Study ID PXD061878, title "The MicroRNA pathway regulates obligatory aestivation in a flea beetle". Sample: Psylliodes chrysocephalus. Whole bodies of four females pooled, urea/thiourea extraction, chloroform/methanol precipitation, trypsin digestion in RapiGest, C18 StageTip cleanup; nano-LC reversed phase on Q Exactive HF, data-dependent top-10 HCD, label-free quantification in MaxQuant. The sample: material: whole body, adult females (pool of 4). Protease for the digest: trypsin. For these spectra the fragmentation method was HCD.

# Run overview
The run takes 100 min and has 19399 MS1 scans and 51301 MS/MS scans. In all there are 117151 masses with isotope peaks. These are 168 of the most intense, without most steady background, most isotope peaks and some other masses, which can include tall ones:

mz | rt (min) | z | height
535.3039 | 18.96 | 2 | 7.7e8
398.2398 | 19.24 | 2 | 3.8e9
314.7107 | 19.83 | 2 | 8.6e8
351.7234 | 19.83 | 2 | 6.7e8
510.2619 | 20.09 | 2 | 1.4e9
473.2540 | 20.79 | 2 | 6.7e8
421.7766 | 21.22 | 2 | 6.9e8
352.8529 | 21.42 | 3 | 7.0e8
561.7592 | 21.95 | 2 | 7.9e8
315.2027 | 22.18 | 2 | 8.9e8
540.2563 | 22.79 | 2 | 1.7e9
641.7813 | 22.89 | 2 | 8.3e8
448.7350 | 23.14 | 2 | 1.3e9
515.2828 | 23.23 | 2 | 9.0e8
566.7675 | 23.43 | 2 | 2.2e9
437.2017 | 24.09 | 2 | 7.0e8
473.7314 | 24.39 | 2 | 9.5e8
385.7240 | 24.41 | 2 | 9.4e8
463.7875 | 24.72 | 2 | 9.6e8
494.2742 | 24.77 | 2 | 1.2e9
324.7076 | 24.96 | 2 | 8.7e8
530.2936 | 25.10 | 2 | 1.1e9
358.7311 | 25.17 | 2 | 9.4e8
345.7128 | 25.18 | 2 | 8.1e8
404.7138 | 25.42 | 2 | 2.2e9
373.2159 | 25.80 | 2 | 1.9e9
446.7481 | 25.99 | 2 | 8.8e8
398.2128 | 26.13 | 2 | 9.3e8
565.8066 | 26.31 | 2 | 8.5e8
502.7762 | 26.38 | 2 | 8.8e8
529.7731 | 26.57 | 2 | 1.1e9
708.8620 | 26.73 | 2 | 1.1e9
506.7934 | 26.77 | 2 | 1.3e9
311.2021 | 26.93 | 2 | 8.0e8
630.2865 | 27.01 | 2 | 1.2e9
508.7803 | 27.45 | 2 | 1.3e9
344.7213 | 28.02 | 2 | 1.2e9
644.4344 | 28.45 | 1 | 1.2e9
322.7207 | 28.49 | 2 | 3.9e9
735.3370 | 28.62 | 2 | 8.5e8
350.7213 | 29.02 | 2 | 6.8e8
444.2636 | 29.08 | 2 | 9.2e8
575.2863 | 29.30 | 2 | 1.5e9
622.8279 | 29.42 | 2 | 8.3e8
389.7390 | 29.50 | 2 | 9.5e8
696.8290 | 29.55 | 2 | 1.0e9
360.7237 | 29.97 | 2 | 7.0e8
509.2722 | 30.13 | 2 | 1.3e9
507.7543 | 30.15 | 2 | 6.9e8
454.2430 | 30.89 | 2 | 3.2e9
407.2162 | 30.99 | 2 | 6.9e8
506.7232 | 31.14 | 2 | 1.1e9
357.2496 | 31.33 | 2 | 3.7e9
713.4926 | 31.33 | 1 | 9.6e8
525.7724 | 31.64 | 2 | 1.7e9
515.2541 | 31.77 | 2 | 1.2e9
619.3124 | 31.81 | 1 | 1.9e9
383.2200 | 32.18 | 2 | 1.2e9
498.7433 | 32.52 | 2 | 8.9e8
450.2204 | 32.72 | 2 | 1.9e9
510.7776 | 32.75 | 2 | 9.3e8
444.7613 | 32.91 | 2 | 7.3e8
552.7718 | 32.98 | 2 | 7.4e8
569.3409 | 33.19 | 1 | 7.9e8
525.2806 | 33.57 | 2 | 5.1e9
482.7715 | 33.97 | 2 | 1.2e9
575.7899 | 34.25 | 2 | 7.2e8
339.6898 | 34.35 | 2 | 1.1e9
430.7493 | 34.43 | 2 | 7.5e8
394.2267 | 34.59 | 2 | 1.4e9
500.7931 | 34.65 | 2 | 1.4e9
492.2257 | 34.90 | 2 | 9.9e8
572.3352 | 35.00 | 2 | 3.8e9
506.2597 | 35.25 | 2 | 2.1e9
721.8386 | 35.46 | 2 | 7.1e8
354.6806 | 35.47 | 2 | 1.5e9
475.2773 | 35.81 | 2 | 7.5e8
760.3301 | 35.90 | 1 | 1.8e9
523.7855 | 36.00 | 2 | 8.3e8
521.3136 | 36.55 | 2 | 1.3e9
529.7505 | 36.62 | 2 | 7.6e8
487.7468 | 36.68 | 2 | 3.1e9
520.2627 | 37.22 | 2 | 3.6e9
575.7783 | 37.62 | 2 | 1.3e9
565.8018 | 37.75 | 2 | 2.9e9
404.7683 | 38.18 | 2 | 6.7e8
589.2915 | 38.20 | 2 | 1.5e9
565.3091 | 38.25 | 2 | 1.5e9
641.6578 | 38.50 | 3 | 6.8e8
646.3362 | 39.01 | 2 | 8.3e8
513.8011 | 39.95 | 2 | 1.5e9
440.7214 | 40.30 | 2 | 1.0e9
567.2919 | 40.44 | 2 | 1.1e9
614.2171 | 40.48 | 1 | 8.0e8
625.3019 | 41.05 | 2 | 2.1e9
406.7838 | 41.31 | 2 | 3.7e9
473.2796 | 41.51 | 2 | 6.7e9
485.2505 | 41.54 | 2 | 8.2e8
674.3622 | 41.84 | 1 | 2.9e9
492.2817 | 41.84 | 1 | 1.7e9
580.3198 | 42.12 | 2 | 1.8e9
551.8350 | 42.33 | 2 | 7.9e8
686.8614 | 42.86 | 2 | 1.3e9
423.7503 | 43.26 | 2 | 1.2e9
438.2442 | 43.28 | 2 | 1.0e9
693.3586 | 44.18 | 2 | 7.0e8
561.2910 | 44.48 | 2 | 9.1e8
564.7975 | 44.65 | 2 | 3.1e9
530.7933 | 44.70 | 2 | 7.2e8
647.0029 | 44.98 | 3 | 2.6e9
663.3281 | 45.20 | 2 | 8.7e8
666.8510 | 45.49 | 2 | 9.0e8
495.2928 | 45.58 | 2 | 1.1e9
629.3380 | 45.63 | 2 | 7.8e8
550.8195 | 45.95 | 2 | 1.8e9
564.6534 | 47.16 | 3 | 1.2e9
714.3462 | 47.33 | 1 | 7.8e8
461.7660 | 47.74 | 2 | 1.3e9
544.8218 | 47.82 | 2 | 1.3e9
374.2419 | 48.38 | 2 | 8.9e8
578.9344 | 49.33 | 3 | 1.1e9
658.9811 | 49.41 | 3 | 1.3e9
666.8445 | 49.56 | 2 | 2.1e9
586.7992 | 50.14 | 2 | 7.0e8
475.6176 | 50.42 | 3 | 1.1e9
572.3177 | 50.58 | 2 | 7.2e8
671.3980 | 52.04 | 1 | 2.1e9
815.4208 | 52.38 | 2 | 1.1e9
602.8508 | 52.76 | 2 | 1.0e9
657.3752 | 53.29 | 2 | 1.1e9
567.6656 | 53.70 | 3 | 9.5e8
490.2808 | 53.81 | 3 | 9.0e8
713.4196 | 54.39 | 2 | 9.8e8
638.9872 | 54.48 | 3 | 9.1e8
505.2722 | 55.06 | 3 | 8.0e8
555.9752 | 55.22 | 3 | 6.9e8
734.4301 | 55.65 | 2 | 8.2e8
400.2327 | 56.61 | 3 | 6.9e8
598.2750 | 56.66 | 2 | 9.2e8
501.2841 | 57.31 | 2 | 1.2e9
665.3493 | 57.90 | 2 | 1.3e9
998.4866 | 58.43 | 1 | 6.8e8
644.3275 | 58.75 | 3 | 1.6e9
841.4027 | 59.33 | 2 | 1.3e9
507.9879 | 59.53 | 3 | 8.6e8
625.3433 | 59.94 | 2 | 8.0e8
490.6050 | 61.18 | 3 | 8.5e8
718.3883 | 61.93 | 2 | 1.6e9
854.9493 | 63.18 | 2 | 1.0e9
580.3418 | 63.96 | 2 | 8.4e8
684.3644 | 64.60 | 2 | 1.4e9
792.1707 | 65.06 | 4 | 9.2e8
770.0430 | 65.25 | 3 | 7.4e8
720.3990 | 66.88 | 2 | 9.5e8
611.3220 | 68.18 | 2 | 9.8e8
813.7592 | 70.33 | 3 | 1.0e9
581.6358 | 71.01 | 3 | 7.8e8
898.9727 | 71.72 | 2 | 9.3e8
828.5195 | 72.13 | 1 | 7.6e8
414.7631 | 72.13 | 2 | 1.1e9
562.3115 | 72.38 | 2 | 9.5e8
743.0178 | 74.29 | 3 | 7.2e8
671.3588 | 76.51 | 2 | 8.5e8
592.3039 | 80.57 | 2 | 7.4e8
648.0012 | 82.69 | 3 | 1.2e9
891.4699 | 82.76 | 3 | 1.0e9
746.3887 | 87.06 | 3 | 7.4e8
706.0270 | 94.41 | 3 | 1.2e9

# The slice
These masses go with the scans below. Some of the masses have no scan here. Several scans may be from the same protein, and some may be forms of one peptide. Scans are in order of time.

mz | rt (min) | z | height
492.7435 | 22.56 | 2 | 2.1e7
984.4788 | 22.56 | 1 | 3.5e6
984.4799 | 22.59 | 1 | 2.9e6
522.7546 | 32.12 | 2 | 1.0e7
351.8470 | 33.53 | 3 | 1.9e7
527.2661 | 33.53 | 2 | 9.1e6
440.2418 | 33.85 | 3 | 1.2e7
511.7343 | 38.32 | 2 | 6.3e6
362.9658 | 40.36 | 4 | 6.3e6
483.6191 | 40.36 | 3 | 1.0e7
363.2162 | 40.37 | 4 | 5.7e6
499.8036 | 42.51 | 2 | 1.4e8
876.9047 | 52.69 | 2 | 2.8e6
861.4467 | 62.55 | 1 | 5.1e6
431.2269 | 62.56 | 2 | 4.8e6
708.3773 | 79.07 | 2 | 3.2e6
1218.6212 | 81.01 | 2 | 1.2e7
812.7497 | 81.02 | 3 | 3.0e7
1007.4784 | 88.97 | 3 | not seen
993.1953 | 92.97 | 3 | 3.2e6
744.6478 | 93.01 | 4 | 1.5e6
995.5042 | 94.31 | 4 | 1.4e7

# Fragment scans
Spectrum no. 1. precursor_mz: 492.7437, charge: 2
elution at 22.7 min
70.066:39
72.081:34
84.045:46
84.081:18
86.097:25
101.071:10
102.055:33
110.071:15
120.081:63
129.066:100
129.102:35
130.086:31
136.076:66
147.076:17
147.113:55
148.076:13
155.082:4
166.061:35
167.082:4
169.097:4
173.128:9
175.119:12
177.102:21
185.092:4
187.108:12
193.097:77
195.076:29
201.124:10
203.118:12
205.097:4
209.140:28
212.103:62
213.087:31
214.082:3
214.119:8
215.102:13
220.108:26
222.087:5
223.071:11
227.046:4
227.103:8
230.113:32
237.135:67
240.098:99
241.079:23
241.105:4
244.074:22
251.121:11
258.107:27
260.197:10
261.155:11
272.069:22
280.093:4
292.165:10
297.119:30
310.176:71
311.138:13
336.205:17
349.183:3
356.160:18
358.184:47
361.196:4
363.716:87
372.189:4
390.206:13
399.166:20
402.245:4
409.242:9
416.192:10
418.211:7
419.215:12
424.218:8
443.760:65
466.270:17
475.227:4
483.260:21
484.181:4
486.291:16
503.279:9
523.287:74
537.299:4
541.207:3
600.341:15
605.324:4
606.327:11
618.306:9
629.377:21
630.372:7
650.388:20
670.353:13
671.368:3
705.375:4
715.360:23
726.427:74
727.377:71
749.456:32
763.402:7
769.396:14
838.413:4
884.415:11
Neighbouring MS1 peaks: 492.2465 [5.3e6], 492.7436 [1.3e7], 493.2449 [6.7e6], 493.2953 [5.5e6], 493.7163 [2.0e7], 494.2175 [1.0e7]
Plausible peptides:
* EQGFGGVYK | confident
From: Citrate transport protein (PSYICH_LOCUS4756, A0A9P0CRV4)
Peak assignments:
147.113,y1
310.176,y2
409.242,y3
466.270,y4
523.287,y5
670.353,y6
727.377,y7
258.107,b2
129.102,y1-H2O
130.086,y1-NH3
292.165,y2-H2O
838.413,y8-NH3
240.098,b2-H2O
241.079,b2-NH3
297.119,b3-H2O
102.055,a1
230.113,a2
214.119,int(GGV)
72.081,immonium V
84.045,immonium E-H2O
84.081,immonium K-NH3
101.071,immonium Q
120.081,immonium F
136.076,immonium Y
Likely interfering peptide: VHVILNYK, 2+, precursor 493.30. Ions: b2 237.135, b3 336.205, y3 424.218, y4 537.299, y5 650.388, y6 749.456

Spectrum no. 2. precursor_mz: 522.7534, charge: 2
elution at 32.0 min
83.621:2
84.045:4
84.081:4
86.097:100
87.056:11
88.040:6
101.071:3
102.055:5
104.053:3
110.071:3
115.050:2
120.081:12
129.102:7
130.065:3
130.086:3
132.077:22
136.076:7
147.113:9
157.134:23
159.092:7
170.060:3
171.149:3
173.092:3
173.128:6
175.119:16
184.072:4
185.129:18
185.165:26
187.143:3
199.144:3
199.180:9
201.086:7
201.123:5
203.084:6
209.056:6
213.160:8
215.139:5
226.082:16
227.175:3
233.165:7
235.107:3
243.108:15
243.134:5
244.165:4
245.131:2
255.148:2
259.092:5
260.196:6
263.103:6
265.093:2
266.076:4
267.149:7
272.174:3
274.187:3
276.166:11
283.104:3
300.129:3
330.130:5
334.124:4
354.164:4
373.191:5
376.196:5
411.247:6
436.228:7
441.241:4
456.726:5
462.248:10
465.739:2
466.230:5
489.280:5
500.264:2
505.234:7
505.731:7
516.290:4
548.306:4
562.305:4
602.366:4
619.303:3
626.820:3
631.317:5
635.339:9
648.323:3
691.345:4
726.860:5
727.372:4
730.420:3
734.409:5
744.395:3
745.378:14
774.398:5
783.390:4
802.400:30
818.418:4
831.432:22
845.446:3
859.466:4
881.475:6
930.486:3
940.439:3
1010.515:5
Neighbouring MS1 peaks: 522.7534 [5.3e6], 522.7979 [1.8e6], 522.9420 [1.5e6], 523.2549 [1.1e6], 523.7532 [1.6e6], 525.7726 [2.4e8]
Plausible peptides:
* NQGPWWTR | confident
From: Lipase maturation factor (PSYICH_LOCUS7248, A0A9P0GDQ7)
Peak assignments:
175.119,y1
276.166,y2
462.248,y3
648.323,y4
745.378,y5
373.191,y5²⁺
802.400,y6
465.739,y7²⁺
243.108,b2
300.129,b3
727.372,y5-H2O
456.726,y7-H2O²⁺
226.082,b2-NH3
283.104,b3-NH3
87.056,a1
84.045,immonium Q-NH3
101.071,immonium Q
159.092,immonium W

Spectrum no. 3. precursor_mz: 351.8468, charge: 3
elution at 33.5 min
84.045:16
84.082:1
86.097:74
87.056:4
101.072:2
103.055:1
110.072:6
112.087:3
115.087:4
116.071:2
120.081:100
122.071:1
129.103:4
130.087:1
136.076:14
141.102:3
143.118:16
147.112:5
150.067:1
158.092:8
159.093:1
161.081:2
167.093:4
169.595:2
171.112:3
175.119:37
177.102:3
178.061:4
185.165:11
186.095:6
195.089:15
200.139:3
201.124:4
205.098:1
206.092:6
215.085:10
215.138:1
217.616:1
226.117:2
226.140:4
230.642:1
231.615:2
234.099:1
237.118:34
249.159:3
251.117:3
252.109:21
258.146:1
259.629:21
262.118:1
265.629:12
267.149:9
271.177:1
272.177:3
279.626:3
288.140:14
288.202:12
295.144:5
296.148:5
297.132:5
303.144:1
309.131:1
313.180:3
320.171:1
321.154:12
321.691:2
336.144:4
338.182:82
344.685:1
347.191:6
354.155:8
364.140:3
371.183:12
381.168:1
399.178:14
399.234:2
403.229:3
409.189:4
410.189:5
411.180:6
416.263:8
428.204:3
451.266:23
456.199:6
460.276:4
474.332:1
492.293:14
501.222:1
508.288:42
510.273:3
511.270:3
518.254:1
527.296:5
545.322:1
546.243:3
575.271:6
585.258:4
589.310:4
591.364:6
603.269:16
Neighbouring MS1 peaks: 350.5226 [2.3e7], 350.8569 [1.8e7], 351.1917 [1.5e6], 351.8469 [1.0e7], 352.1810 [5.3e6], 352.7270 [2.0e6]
Plausible peptides:
* GHGFFGLYR | confident
From: Citrate transport protein (PSYICH_LOCUS4756, A0A9P0CRV4)
Peak assignments:
175.119,y1
338.182,y2
169.595,y2²⁺
451.266,y3
226.140,y3²⁺
508.288,y4
195.089,b2
252.109,b3
399.178,b4
546.243,b5
603.269,b6
158.092,y1-NH3
320.171,y2-H2O
321.154,y2-NH3
161.081,y2-NH3²⁺
234.099,b3-H2O
381.168,b4-H2O
585.258,b6-H2O
167.093,a2
371.183,a4
518.254,a5
575.271,a6
143.118,int(GL-CO)
171.112,int(GL)
177.102,int(GF-CO)
205.098,int(GF)
267.149,int(FF-CO)
295.144,int(FF)
409.189,int(GFFG)
86.097,immonium L/I
110.072,immonium H
112.087,immonium R-NH3
120.081,immonium F
136.076,immonium Y

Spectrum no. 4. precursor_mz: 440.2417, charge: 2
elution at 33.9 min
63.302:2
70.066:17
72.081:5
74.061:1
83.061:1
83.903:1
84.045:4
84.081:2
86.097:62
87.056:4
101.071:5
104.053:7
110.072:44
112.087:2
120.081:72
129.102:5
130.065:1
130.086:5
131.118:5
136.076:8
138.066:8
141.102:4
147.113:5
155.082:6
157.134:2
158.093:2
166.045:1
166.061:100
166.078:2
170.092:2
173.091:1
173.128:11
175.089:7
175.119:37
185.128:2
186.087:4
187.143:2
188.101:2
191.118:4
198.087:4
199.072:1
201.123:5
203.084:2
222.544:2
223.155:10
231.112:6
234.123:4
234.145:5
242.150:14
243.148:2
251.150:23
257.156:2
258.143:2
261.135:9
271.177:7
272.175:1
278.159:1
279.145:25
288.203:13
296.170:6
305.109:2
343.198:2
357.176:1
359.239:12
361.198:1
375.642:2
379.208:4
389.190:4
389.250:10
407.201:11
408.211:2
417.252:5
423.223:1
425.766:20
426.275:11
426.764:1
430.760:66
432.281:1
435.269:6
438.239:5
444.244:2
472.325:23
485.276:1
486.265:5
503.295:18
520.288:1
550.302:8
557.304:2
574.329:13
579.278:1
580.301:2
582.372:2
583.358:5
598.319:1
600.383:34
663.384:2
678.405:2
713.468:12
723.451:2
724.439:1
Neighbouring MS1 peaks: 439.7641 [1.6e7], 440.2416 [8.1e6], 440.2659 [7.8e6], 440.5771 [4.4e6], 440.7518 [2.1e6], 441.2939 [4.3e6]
Plausible peptides:
* QSLDFIR as its M+1 isotope | leaning
From: Lipase maturation factor (PSYICH_LOCUS7248, A0A9P0GDQ7), if the peptide is right
Peak assignments:
175.119,y1
288.203,y2
435.269,y3
550.302,y4
663.384,y5
158.093,y1-NH3
271.177,y2-NH3
198.087,b2-H2O
199.072,b2-NH3
101.071,a1
188.101,a2
84.045,immonium Q-NH3
86.097,immonium L/I
112.087,immonium R-NH3
120.081,immonium F

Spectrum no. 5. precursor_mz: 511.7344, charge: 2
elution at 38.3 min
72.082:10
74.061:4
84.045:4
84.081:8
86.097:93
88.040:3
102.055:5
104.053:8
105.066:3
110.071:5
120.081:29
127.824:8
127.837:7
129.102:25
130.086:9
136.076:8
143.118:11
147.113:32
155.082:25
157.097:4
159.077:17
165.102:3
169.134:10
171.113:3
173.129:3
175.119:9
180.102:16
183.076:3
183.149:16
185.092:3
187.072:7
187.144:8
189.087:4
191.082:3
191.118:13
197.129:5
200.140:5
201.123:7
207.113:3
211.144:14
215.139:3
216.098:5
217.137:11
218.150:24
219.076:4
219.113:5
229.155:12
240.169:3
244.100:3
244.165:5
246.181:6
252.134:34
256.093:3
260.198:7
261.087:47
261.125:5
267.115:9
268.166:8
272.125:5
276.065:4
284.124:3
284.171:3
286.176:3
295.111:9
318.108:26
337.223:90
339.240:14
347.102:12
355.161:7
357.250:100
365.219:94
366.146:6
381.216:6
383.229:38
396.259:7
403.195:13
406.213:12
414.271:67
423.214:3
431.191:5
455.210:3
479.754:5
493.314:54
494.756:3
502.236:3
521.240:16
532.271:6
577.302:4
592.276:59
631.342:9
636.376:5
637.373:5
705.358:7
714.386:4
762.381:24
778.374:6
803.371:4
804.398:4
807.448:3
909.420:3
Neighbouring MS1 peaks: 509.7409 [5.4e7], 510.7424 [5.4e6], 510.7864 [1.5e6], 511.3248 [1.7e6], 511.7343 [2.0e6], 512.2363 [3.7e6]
Plausible peptides:
* YN[Ammonia-loss]GIADC[Carbamidomethyl]VK | leaning
From: Citrate transport protein (PSYICH_LOCUS4756, A0A9P0CRV4), if the peptide is right
Peak assignments:
147.113,y1
246.181,y2
406.213,y3
521.240,y4
261.125,y4²⁺
592.276,y5
705.358,y6
762.381,y7
261.087,b2
318.108,b3
431.191,b4
502.236,b5
129.102,y1-H2O
130.086,y1-NH3
229.155,y2-NH3
403.195,a4
347.102,int(ADC[Carbamidomethyl])
72.082,immonium V
84.081,immonium K-NH3
86.097,immonium L/I
88.040,immonium D
136.076,immonium Y

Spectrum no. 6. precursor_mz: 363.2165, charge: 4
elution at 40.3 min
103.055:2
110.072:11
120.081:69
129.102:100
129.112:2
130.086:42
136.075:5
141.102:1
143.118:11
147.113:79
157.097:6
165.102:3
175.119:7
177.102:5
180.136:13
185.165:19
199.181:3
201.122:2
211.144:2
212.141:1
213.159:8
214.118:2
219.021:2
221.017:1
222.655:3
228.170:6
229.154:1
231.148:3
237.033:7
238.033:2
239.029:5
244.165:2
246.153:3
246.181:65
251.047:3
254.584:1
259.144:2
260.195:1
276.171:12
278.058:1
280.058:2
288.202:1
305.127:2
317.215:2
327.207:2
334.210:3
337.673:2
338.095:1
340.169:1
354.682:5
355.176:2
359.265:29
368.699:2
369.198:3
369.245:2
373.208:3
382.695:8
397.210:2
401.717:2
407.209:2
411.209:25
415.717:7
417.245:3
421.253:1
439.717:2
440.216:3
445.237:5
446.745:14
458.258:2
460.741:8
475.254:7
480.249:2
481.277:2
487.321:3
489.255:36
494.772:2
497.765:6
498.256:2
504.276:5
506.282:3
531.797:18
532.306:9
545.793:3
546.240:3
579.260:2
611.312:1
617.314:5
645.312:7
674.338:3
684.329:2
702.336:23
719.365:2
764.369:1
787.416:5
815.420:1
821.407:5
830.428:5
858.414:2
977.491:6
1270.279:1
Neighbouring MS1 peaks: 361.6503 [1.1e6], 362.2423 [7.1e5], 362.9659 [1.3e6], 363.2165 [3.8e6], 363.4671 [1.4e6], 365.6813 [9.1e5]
Plausible peptides:
* FKGFFHGVGIIVK as its M+1 isotope | confident
From: Citrate transport protein (PSYICH_LOCUS4756, A0A9P0CRV4)
Peak assignments:
147.113,y1
246.181,y2
359.265,y3
180.136,y3²⁺
276.171,b2
382.695,b6²⁺
821.407,b7
411.209,b7²⁺
460.741,b8²⁺
977.491,b9
489.255,b9²⁺
545.793,b10²⁺
129.102,y1-H2O
130.086,y1-NH3
228.170,y2-H2O
229.154,y2-NH3
259.144,b2-NH3
480.249,b9-H2O²⁺
157.097,int(GV)
185.165,int(IV-CO)
213.159,int(IV)
214.118,int(GVG)
110.072,immonium H
120.081,immonium F

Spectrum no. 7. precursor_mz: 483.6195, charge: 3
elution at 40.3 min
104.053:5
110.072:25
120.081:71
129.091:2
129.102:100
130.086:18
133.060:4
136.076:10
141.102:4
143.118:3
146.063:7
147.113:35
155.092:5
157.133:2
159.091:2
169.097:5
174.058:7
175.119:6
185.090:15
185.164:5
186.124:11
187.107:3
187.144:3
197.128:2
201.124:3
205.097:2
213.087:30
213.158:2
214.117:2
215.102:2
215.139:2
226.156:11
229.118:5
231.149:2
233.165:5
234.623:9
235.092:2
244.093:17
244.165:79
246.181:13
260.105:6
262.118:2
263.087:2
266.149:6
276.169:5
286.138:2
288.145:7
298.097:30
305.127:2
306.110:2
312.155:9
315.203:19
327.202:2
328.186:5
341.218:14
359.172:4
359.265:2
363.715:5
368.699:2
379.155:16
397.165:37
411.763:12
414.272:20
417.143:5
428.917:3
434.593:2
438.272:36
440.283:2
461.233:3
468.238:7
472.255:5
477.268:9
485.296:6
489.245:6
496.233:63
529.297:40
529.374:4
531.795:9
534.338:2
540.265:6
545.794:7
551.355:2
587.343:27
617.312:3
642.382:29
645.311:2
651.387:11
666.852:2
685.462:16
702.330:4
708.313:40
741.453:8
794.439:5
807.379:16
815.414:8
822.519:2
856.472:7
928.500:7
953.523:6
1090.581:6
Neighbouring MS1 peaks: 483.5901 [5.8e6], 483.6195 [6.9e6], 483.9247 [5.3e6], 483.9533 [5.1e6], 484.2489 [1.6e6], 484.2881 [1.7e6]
Plausible peptides:
* FKGFFHGVGIIVK | confident
From: Citrate transport protein (PSYICH_LOCUS4756, A0A9P0CRV4)
Peak assignments:
147.113,y1
246.181,y2
359.265,y3
529.374,y5
685.462,y7
822.519,y8
411.763,y8²⁺
485.296,y9²⁺
587.343,y11²⁺
651.387,y12²⁺
434.593,y12³⁺
276.169,b2
1090.581,b10
545.794,b10²⁺
129.102,y1-H2O
130.086,y1-NH3
214.117,int(GVG)
327.202,int(GVGI)
110.072,immonium H
120.081,immonium F

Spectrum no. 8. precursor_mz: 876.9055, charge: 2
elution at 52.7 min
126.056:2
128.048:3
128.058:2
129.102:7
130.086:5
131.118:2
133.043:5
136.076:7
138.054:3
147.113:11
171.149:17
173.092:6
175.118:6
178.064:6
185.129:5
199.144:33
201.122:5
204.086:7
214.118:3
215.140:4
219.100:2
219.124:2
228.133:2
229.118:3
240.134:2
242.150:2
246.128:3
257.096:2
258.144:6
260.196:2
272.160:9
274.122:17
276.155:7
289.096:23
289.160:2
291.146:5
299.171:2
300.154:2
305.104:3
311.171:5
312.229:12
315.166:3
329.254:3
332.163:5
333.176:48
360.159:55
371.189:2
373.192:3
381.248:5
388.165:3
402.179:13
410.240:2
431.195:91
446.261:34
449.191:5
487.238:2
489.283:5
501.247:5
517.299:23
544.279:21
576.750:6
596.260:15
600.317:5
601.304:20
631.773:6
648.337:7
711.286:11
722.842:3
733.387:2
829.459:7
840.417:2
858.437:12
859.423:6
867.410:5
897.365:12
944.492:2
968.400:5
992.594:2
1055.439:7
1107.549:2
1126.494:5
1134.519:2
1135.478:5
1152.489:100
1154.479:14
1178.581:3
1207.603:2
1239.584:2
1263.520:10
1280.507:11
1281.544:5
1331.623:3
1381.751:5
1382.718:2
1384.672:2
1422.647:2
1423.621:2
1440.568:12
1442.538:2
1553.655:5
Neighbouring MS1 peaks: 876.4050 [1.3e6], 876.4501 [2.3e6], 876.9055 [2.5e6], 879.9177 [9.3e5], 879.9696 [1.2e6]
Plausible peptides:
* VVLC[Carbamidomethyl]QPSAWDFC[Carbamidomethyl]NR as its M+1 isotope | confident
From: Angiotensin-converting enzyme (PSYICH_LOCUS12170, A0A9P0D4W6)
Peak assignments:
175.118,y1
289.160,y2
449.191,y3
596.260,y4
711.286,y5
897.365,y6
968.400,y7
1055.439,y8
1152.489,y9
576.750,y9²⁺
1440.568,y11
1553.655,y12
199.144,b2
312.229,b3
600.317,b5
1263.520,y10-NH3
631.773,y10-H2O²⁺
171.149,a2
867.410,precursor-H2O²⁺
373.192,int(VLC[Carbamidomethyl])
402.179,int(LC[Carbamidomethyl]Q)
501.247,int(VLC[Carbamidomethyl]Q)
133.043,immonium C(cam)

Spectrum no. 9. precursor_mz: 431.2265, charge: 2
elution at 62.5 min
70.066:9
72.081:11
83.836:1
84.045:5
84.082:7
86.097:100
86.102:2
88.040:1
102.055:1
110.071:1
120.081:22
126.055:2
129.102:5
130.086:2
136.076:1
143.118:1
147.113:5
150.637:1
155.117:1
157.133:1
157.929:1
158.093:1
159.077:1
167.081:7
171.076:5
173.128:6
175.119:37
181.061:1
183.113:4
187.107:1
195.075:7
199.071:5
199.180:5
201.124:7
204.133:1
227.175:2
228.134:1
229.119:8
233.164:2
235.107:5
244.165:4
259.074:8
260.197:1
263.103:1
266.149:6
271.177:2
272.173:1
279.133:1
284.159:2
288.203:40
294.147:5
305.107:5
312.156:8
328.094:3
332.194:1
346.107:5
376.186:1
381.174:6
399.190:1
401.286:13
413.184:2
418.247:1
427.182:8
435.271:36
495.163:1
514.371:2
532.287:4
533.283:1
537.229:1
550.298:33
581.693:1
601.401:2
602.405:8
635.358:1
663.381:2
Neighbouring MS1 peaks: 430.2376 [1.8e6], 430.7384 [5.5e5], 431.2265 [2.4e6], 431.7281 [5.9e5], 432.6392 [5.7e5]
Plausible peptides:
* [Gln->pyro-Glu]-QSLDFIR | confident
From: Lipase maturation factor (PSYICH_LOCUS7248, A0A9P0GDQ7)
Peak assignments:
175.119,y1
288.203,y2
435.271,y3
550.298,y4
663.381,y5
332.194,y5²⁺
199.071,b2
312.156,b3
427.182,b4
158.093,y1-NH3
271.177,y2-NH3
418.247,y3-NH3
532.287,y4-H2O
181.061,b2-H2O
294.147,b3-H2O
84.045,a1
171.076,a2
284.159,a3
399.190,a4
173.128,int(SL-CO)
183.113,int(SL-H2O)
201.124,int(SL)
229.119,int(LD)
235.107,int(DF-CO)
263.103,int(DF)
376.186,int(LDF)
86.097,immonium L/I
88.040,immonium D
120.081,immonium F

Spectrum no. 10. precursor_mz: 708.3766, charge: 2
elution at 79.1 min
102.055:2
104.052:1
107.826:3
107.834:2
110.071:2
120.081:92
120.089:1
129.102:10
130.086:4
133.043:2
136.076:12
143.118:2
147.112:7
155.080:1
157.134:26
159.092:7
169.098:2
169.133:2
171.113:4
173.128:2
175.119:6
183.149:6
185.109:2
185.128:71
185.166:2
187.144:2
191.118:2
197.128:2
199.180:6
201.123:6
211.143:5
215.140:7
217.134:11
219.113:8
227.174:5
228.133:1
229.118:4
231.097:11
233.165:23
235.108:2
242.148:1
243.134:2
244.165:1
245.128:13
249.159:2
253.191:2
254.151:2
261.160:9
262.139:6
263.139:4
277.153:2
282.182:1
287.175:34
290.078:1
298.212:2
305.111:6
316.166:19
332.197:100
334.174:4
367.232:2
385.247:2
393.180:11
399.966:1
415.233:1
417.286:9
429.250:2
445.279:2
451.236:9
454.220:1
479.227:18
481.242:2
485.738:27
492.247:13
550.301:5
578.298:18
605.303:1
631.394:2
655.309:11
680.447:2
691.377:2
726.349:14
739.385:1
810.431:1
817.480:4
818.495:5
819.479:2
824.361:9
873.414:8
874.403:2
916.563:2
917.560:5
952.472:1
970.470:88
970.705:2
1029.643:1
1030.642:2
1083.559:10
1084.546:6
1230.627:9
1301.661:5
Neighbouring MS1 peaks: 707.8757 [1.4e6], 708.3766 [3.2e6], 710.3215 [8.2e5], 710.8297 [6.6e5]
Plausible peptides:
* IAFLPFAYVMDK as its M+1 isotope | confident
From: Angiotensin-converting enzyme (PSYICH_LOCUS12170, A0A9P0D4W6)
Peak assignments:
147.112,y1
262.139,y2
393.180,y3
492.247,y4
655.309,y5
726.349,y6
873.414,y7
970.470,y8
485.738,y8²⁺
1083.559,y9
1230.627,y10
1301.661,y11
185.128,b2
332.197,b3
445.279,b4
129.102,y1-H2O
130.086,y1-NH3
157.134,a2
417.286,a4
183.149,int(LP-CO)
191.118,int(AF-CO)
211.143,int(LP)
217.134,int(PF-CO)
219.113,int(AF)
233.165,int(FL-CO)
235.108,int(AY)
245.128,int(PF)
261.160,int(FL)
263.139,int(YV)
316.166,int(PFA)
334.174,int(AYV)
429.250,int(AFLP)
479.227,int(PFAY)
481.242,int(FAYV)
578.298,int(PFAYV)
104.052,immonium M
120.081,immonium F
136.076,immonium Y

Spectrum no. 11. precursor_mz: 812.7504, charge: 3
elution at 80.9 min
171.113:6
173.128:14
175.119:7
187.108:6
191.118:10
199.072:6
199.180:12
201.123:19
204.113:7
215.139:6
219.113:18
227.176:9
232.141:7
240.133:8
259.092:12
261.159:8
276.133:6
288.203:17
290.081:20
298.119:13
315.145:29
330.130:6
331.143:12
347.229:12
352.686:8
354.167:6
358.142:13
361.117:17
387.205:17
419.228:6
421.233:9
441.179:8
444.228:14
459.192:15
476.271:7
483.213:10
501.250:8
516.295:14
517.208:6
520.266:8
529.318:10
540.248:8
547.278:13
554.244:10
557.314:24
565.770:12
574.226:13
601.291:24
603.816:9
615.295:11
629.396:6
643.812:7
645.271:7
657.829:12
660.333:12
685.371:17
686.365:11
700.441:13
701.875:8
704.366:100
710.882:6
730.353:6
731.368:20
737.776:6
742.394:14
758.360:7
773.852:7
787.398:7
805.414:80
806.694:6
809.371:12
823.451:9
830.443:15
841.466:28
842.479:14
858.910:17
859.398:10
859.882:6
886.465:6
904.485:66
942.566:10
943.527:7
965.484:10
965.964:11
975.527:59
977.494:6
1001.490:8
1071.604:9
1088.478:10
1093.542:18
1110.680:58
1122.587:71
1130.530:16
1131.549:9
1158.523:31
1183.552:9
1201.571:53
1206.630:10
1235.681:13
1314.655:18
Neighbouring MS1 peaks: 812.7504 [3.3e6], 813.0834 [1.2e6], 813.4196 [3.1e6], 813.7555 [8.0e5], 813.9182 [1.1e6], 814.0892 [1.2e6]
Plausible peptides:
* LLC[Carbamidomethyl]GLGAGVC[Carbamidomethyl]EAIFAVTPMETVK | confident
From: Citrate transport protein (PSYICH_LOCUS4756, A0A9P0CRV4)
Peak assignments:
347.229,y3
476.271,y4
704.366,y6
352.686,y6²⁺
805.414,y7
904.485,y8
975.527,y9
1122.587,y10
1235.681,y11
227.176,b2
387.205,b3
444.228,b4
557.314,b5
685.371,b7
742.394,b8
841.466,b9
1001.490,b10
1130.530,b11
1201.571,b12
1314.655,b13
686.365,y6-H2O
787.398,y7-H2O
886.465,y8-H2O
823.451,b9-H2O
1183.552,b12-H2O
199.180,a2
529.318,a5
171.113,int(GL)
173.128,int(VT-CO)
191.118,int(FA-CO)
201.123,int(VT)
219.113,int(FA)
261.159,int(IF)
290.081,int(C[Carbamidomethyl]E)
331.143,int(LC[Carbamidomethyl]G)
358.142,int(PME)
361.117,int(C[Carbamidomethyl]EA)
419.228,int(FAVT)
459.192,int(TPME)

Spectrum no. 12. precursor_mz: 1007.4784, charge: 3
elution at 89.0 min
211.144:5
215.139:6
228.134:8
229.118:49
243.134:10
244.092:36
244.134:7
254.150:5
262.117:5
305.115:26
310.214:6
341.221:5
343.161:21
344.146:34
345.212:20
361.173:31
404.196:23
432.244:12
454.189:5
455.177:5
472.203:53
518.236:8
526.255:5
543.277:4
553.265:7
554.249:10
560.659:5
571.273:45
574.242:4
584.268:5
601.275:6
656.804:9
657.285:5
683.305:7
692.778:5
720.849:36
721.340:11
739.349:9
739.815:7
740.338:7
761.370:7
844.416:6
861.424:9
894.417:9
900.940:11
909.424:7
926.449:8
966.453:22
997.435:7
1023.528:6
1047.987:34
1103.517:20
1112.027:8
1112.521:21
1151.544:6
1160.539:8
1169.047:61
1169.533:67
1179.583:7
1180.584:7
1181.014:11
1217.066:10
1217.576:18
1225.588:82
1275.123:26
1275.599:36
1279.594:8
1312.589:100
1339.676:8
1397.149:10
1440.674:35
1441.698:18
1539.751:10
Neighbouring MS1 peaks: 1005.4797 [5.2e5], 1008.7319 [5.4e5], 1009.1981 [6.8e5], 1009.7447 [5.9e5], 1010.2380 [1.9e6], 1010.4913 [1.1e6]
Plausible peptides:
* DLDQVLNQYMNFVKPAFEEFC[Carbamidomethyl]SPTK | confident
From: uridine/cytidine kinase (PSYICH_LOCUS12382, A0A9P0GJJ4)
Peak assignments:
345.212,y3
432.244,y4
739.349,y6
997.435,y8
1312.589,y11
656.804,y11²⁺
1440.674,y12
720.849,y12²⁺
1539.751,y13
900.940,y15²⁺
966.453,y16²⁺
1047.987,y17²⁺
1112.027,y18²⁺
1169.047,y19²⁺
1225.588,y20²⁺
1275.123,y21²⁺
229.118,b2
344.146,b3
472.203,b4
571.273,b5
926.449,b8
721.340,y6-H2O
361.173,y6-H2O²⁺
761.370,y13-H2O²⁺
1103.517,y18-NH3²⁺
1160.539,y19-NH3²⁺
1217.066,y20-NH3²⁺
454.189,b4-H2O
455.177,b4-NH3
553.265,b5-H2O
554.249,b5-NH3
909.424,b8-NH3
543.277,a5
228.134,int(QV)
244.092,int(DQ)
262.117,int(NF)
341.221,int(QVL)
343.161,int(DQV)
1112.521,y18²⁺ 13C
1217.576,y20-NH3²⁺ 13C

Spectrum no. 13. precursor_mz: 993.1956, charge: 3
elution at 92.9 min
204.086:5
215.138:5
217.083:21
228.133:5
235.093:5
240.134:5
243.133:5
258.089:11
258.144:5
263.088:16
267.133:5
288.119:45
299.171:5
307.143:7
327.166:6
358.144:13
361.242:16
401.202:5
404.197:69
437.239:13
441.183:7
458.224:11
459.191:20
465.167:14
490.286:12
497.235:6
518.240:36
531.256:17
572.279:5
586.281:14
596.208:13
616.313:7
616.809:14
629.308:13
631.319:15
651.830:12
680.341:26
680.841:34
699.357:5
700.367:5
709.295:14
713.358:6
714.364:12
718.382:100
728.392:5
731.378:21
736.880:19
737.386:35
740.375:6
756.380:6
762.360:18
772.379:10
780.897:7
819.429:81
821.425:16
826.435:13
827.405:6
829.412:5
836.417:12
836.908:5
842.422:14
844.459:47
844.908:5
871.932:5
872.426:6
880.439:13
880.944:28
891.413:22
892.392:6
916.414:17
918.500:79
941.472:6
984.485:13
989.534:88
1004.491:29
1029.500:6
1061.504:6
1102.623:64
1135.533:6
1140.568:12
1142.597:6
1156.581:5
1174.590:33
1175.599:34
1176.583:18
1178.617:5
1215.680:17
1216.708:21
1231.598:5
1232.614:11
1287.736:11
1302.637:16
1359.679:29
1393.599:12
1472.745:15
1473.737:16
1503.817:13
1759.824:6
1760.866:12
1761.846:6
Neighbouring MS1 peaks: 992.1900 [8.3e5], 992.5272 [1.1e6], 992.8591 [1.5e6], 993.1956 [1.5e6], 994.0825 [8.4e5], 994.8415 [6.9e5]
Plausible peptides:
* FGPTQSLIC[Carbamidomethyl]GLGAGISEAILAVTPMETIK as its M+3 isotope | confident
From: a variant or close relative of Citrate transport protein (PSYICH_LOCUS4756, A0A9P0CRV4)
Peak assignments:
361.242,y3
490.286,y4
718.382,y6
819.429,y7
918.500,y8
989.534,y9
1102.623,y10
1215.680,y11
531.256,b5
731.378,b7
844.459,b8
1004.491,b9
1061.504,b10
1174.590,b11
1231.598,b12
1302.637,b13
1359.679,b14
1472.745,b15
700.367,y6-H2O
713.358,b7-H2O
826.435,b8-H2O
1156.581,b11-H2O
215.138,int(TI)
217.083,int(SE)
228.133,int(GLG)
240.134,int(GIS-H2O)
258.144,int(GIS)
288.119,int(SEA)
299.171,int(GLGA)
327.166,int(PTQ)
358.144,int(PME)
401.202,int(ISEA)
459.191,int(TPME)
572.279,int(PMETI)
714.364,b7-H2O 13C
1175.599,b11 13C
1473.737,b15 13C

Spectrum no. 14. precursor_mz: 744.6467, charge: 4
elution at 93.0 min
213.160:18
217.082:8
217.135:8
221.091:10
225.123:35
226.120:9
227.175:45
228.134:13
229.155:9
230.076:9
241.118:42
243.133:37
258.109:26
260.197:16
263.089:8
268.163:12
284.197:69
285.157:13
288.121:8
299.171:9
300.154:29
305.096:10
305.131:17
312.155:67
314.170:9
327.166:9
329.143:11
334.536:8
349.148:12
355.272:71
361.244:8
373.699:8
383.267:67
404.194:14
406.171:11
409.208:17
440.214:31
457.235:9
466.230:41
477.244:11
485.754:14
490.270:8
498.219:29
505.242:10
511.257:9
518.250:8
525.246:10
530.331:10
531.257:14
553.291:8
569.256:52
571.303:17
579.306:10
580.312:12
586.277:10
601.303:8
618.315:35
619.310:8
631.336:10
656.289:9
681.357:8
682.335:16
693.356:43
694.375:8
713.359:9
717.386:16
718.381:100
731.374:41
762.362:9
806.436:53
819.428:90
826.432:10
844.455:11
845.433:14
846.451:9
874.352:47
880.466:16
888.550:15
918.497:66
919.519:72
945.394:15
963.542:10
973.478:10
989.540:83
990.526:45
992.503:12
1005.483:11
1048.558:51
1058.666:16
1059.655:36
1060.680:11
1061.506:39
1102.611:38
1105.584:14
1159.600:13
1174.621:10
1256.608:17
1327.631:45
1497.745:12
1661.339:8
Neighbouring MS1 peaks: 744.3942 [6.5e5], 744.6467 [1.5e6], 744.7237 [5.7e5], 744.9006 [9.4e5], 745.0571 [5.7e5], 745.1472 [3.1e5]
Plausible peptides:
* FGPTQSLIC[Carbamidomethyl]GLGAGISEAILAVTPMETIK as its M+1 isotope | fairly confident
From: a variant or close relative of Citrate transport protein (PSYICH_LOCUS4756, A0A9P0CRV4)
Peak assignments:
260.197,y2
361.244,y3
718.381,y6
819.428,y7
918.497,y8
989.540,y9
1102.611,y10
531.257,b5
731.374,b7
844.455,b8
1061.506,b10
713.359,b7-H2O
228.134,int(GLG)
284.197,int(LAV)
288.121,int(SEA)
299.171,int(GLGA)
314.170,int(EAI)
327.166,int(PTQ)

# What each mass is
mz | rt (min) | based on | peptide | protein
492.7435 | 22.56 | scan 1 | EQGFGGVYK | Citrate transport protein (A0A9P0CRV4)
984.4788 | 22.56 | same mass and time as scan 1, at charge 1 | EQGFGGVYK | Citrate transport protein (A0A9P0CRV4)
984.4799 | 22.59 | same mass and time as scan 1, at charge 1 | EQGFGGVYK | Citrate transport protein (A0A9P0CRV4)
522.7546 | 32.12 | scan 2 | NQGPWWTR | Lipase maturation factor (A0A9P0GDQ7)
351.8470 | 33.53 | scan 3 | GHGFFGLYR | Citrate transport protein (A0A9P0CRV4)
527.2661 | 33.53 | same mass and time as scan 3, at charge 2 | GHGFFGLYR | Citrate transport protein (A0A9P0CRV4)
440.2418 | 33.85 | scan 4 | QSLDFIR as its M+1 isotope (uncertain) | Lipase maturation factor (A0A9P0GDQ7), if the peptide is right
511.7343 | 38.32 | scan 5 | YN[Ammonia-loss]GIADC[Carbamidomethyl]VK (uncertain) | Citrate transport protein (A0A9P0CRV4), if the peptide is right
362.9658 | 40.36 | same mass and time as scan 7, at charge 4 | FKGFFHGVGIIVK | Citrate transport protein (A0A9P0CRV4)
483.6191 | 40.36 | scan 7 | FKGFFHGVGIIVK | Citrate transport protein (A0A9P0CRV4)
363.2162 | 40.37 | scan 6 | FKGFFHGVGIIVK as its M+1 isotope | Citrate transport protein (A0A9P0CRV4)
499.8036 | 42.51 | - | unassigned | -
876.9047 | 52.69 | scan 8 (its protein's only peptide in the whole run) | VVLC[Carbamidomethyl]QPSAWDFC[Carbamidomethyl]NR as its M+1 isotope | Angiotensin-converting enzyme (A0A9P0D4W6) (rests on one peptide)
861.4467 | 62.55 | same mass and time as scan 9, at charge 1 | [Gln->pyro-Glu]-QSLDFIR | Lipase maturation factor (A0A9P0GDQ7)
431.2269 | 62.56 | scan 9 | [Gln->pyro-Glu]-QSLDFIR | Lipase maturation factor (A0A9P0GDQ7)
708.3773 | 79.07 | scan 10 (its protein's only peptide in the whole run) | IAFLPFAYVMDK as its M+1 isotope | Angiotensin-converting enzyme (A0A9P0D4W6) (rests on one peptide)
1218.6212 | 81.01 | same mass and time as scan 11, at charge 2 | LLC[Carbamidomethyl]GLGAGVC[Carbamidomethyl]EAIFAVTPMETVK | Citrate transport protein (A0A9P0CRV4)
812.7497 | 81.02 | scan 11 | LLC[Carbamidomethyl]GLGAGVC[Carbamidomethyl]EAIFAVTPMETVK | Citrate transport protein (A0A9P0CRV4)
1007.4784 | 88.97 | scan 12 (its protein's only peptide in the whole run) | DLDQVLNQYMNFVKPAFEEFC[Carbamidomethyl]SPTK | uridine/cytidine kinase (A0A9P0GJJ4) (rests on one peptide)
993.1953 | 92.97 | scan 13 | FGPTQSLIC[Carbamidomethyl]GLGAGISEAILAVTPMETIK as its M+3 isotope | a variant or close relative of Citrate transport protein (A0A9P0CRV4)
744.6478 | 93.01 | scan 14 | FGPTQSLIC[Carbamidomethyl]GLGAGISEAILAVTPMETIK as its M+1 isotope | a variant or close relative of Citrate transport protein (A0A9P0CRV4)
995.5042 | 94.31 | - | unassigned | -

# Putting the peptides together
- Scans 1, 3, 6, 7, 11, 13 and 14: 5 peptides of Citrate transport protein (PSYICH_LOCUS4756, A0A9P0CRV4) or of its close relatives. Scan 5 may belong here too.
- Scans 2 and 9: 2 peptides of Lipase maturation factor (PSYICH_LOCUS7248, A0A9P0GDQ7). These scans cover residues 551-558 and 599-605 of its 636 residues. Scan 4 may belong here too.
- Scans 8 and 10: 2 peptides of Angiotensin-converting enzyme (PSYICH_LOCUS12170, A0A9P0D4W6). These scans cover residues 450-463 and 556-567 of its 774 residues.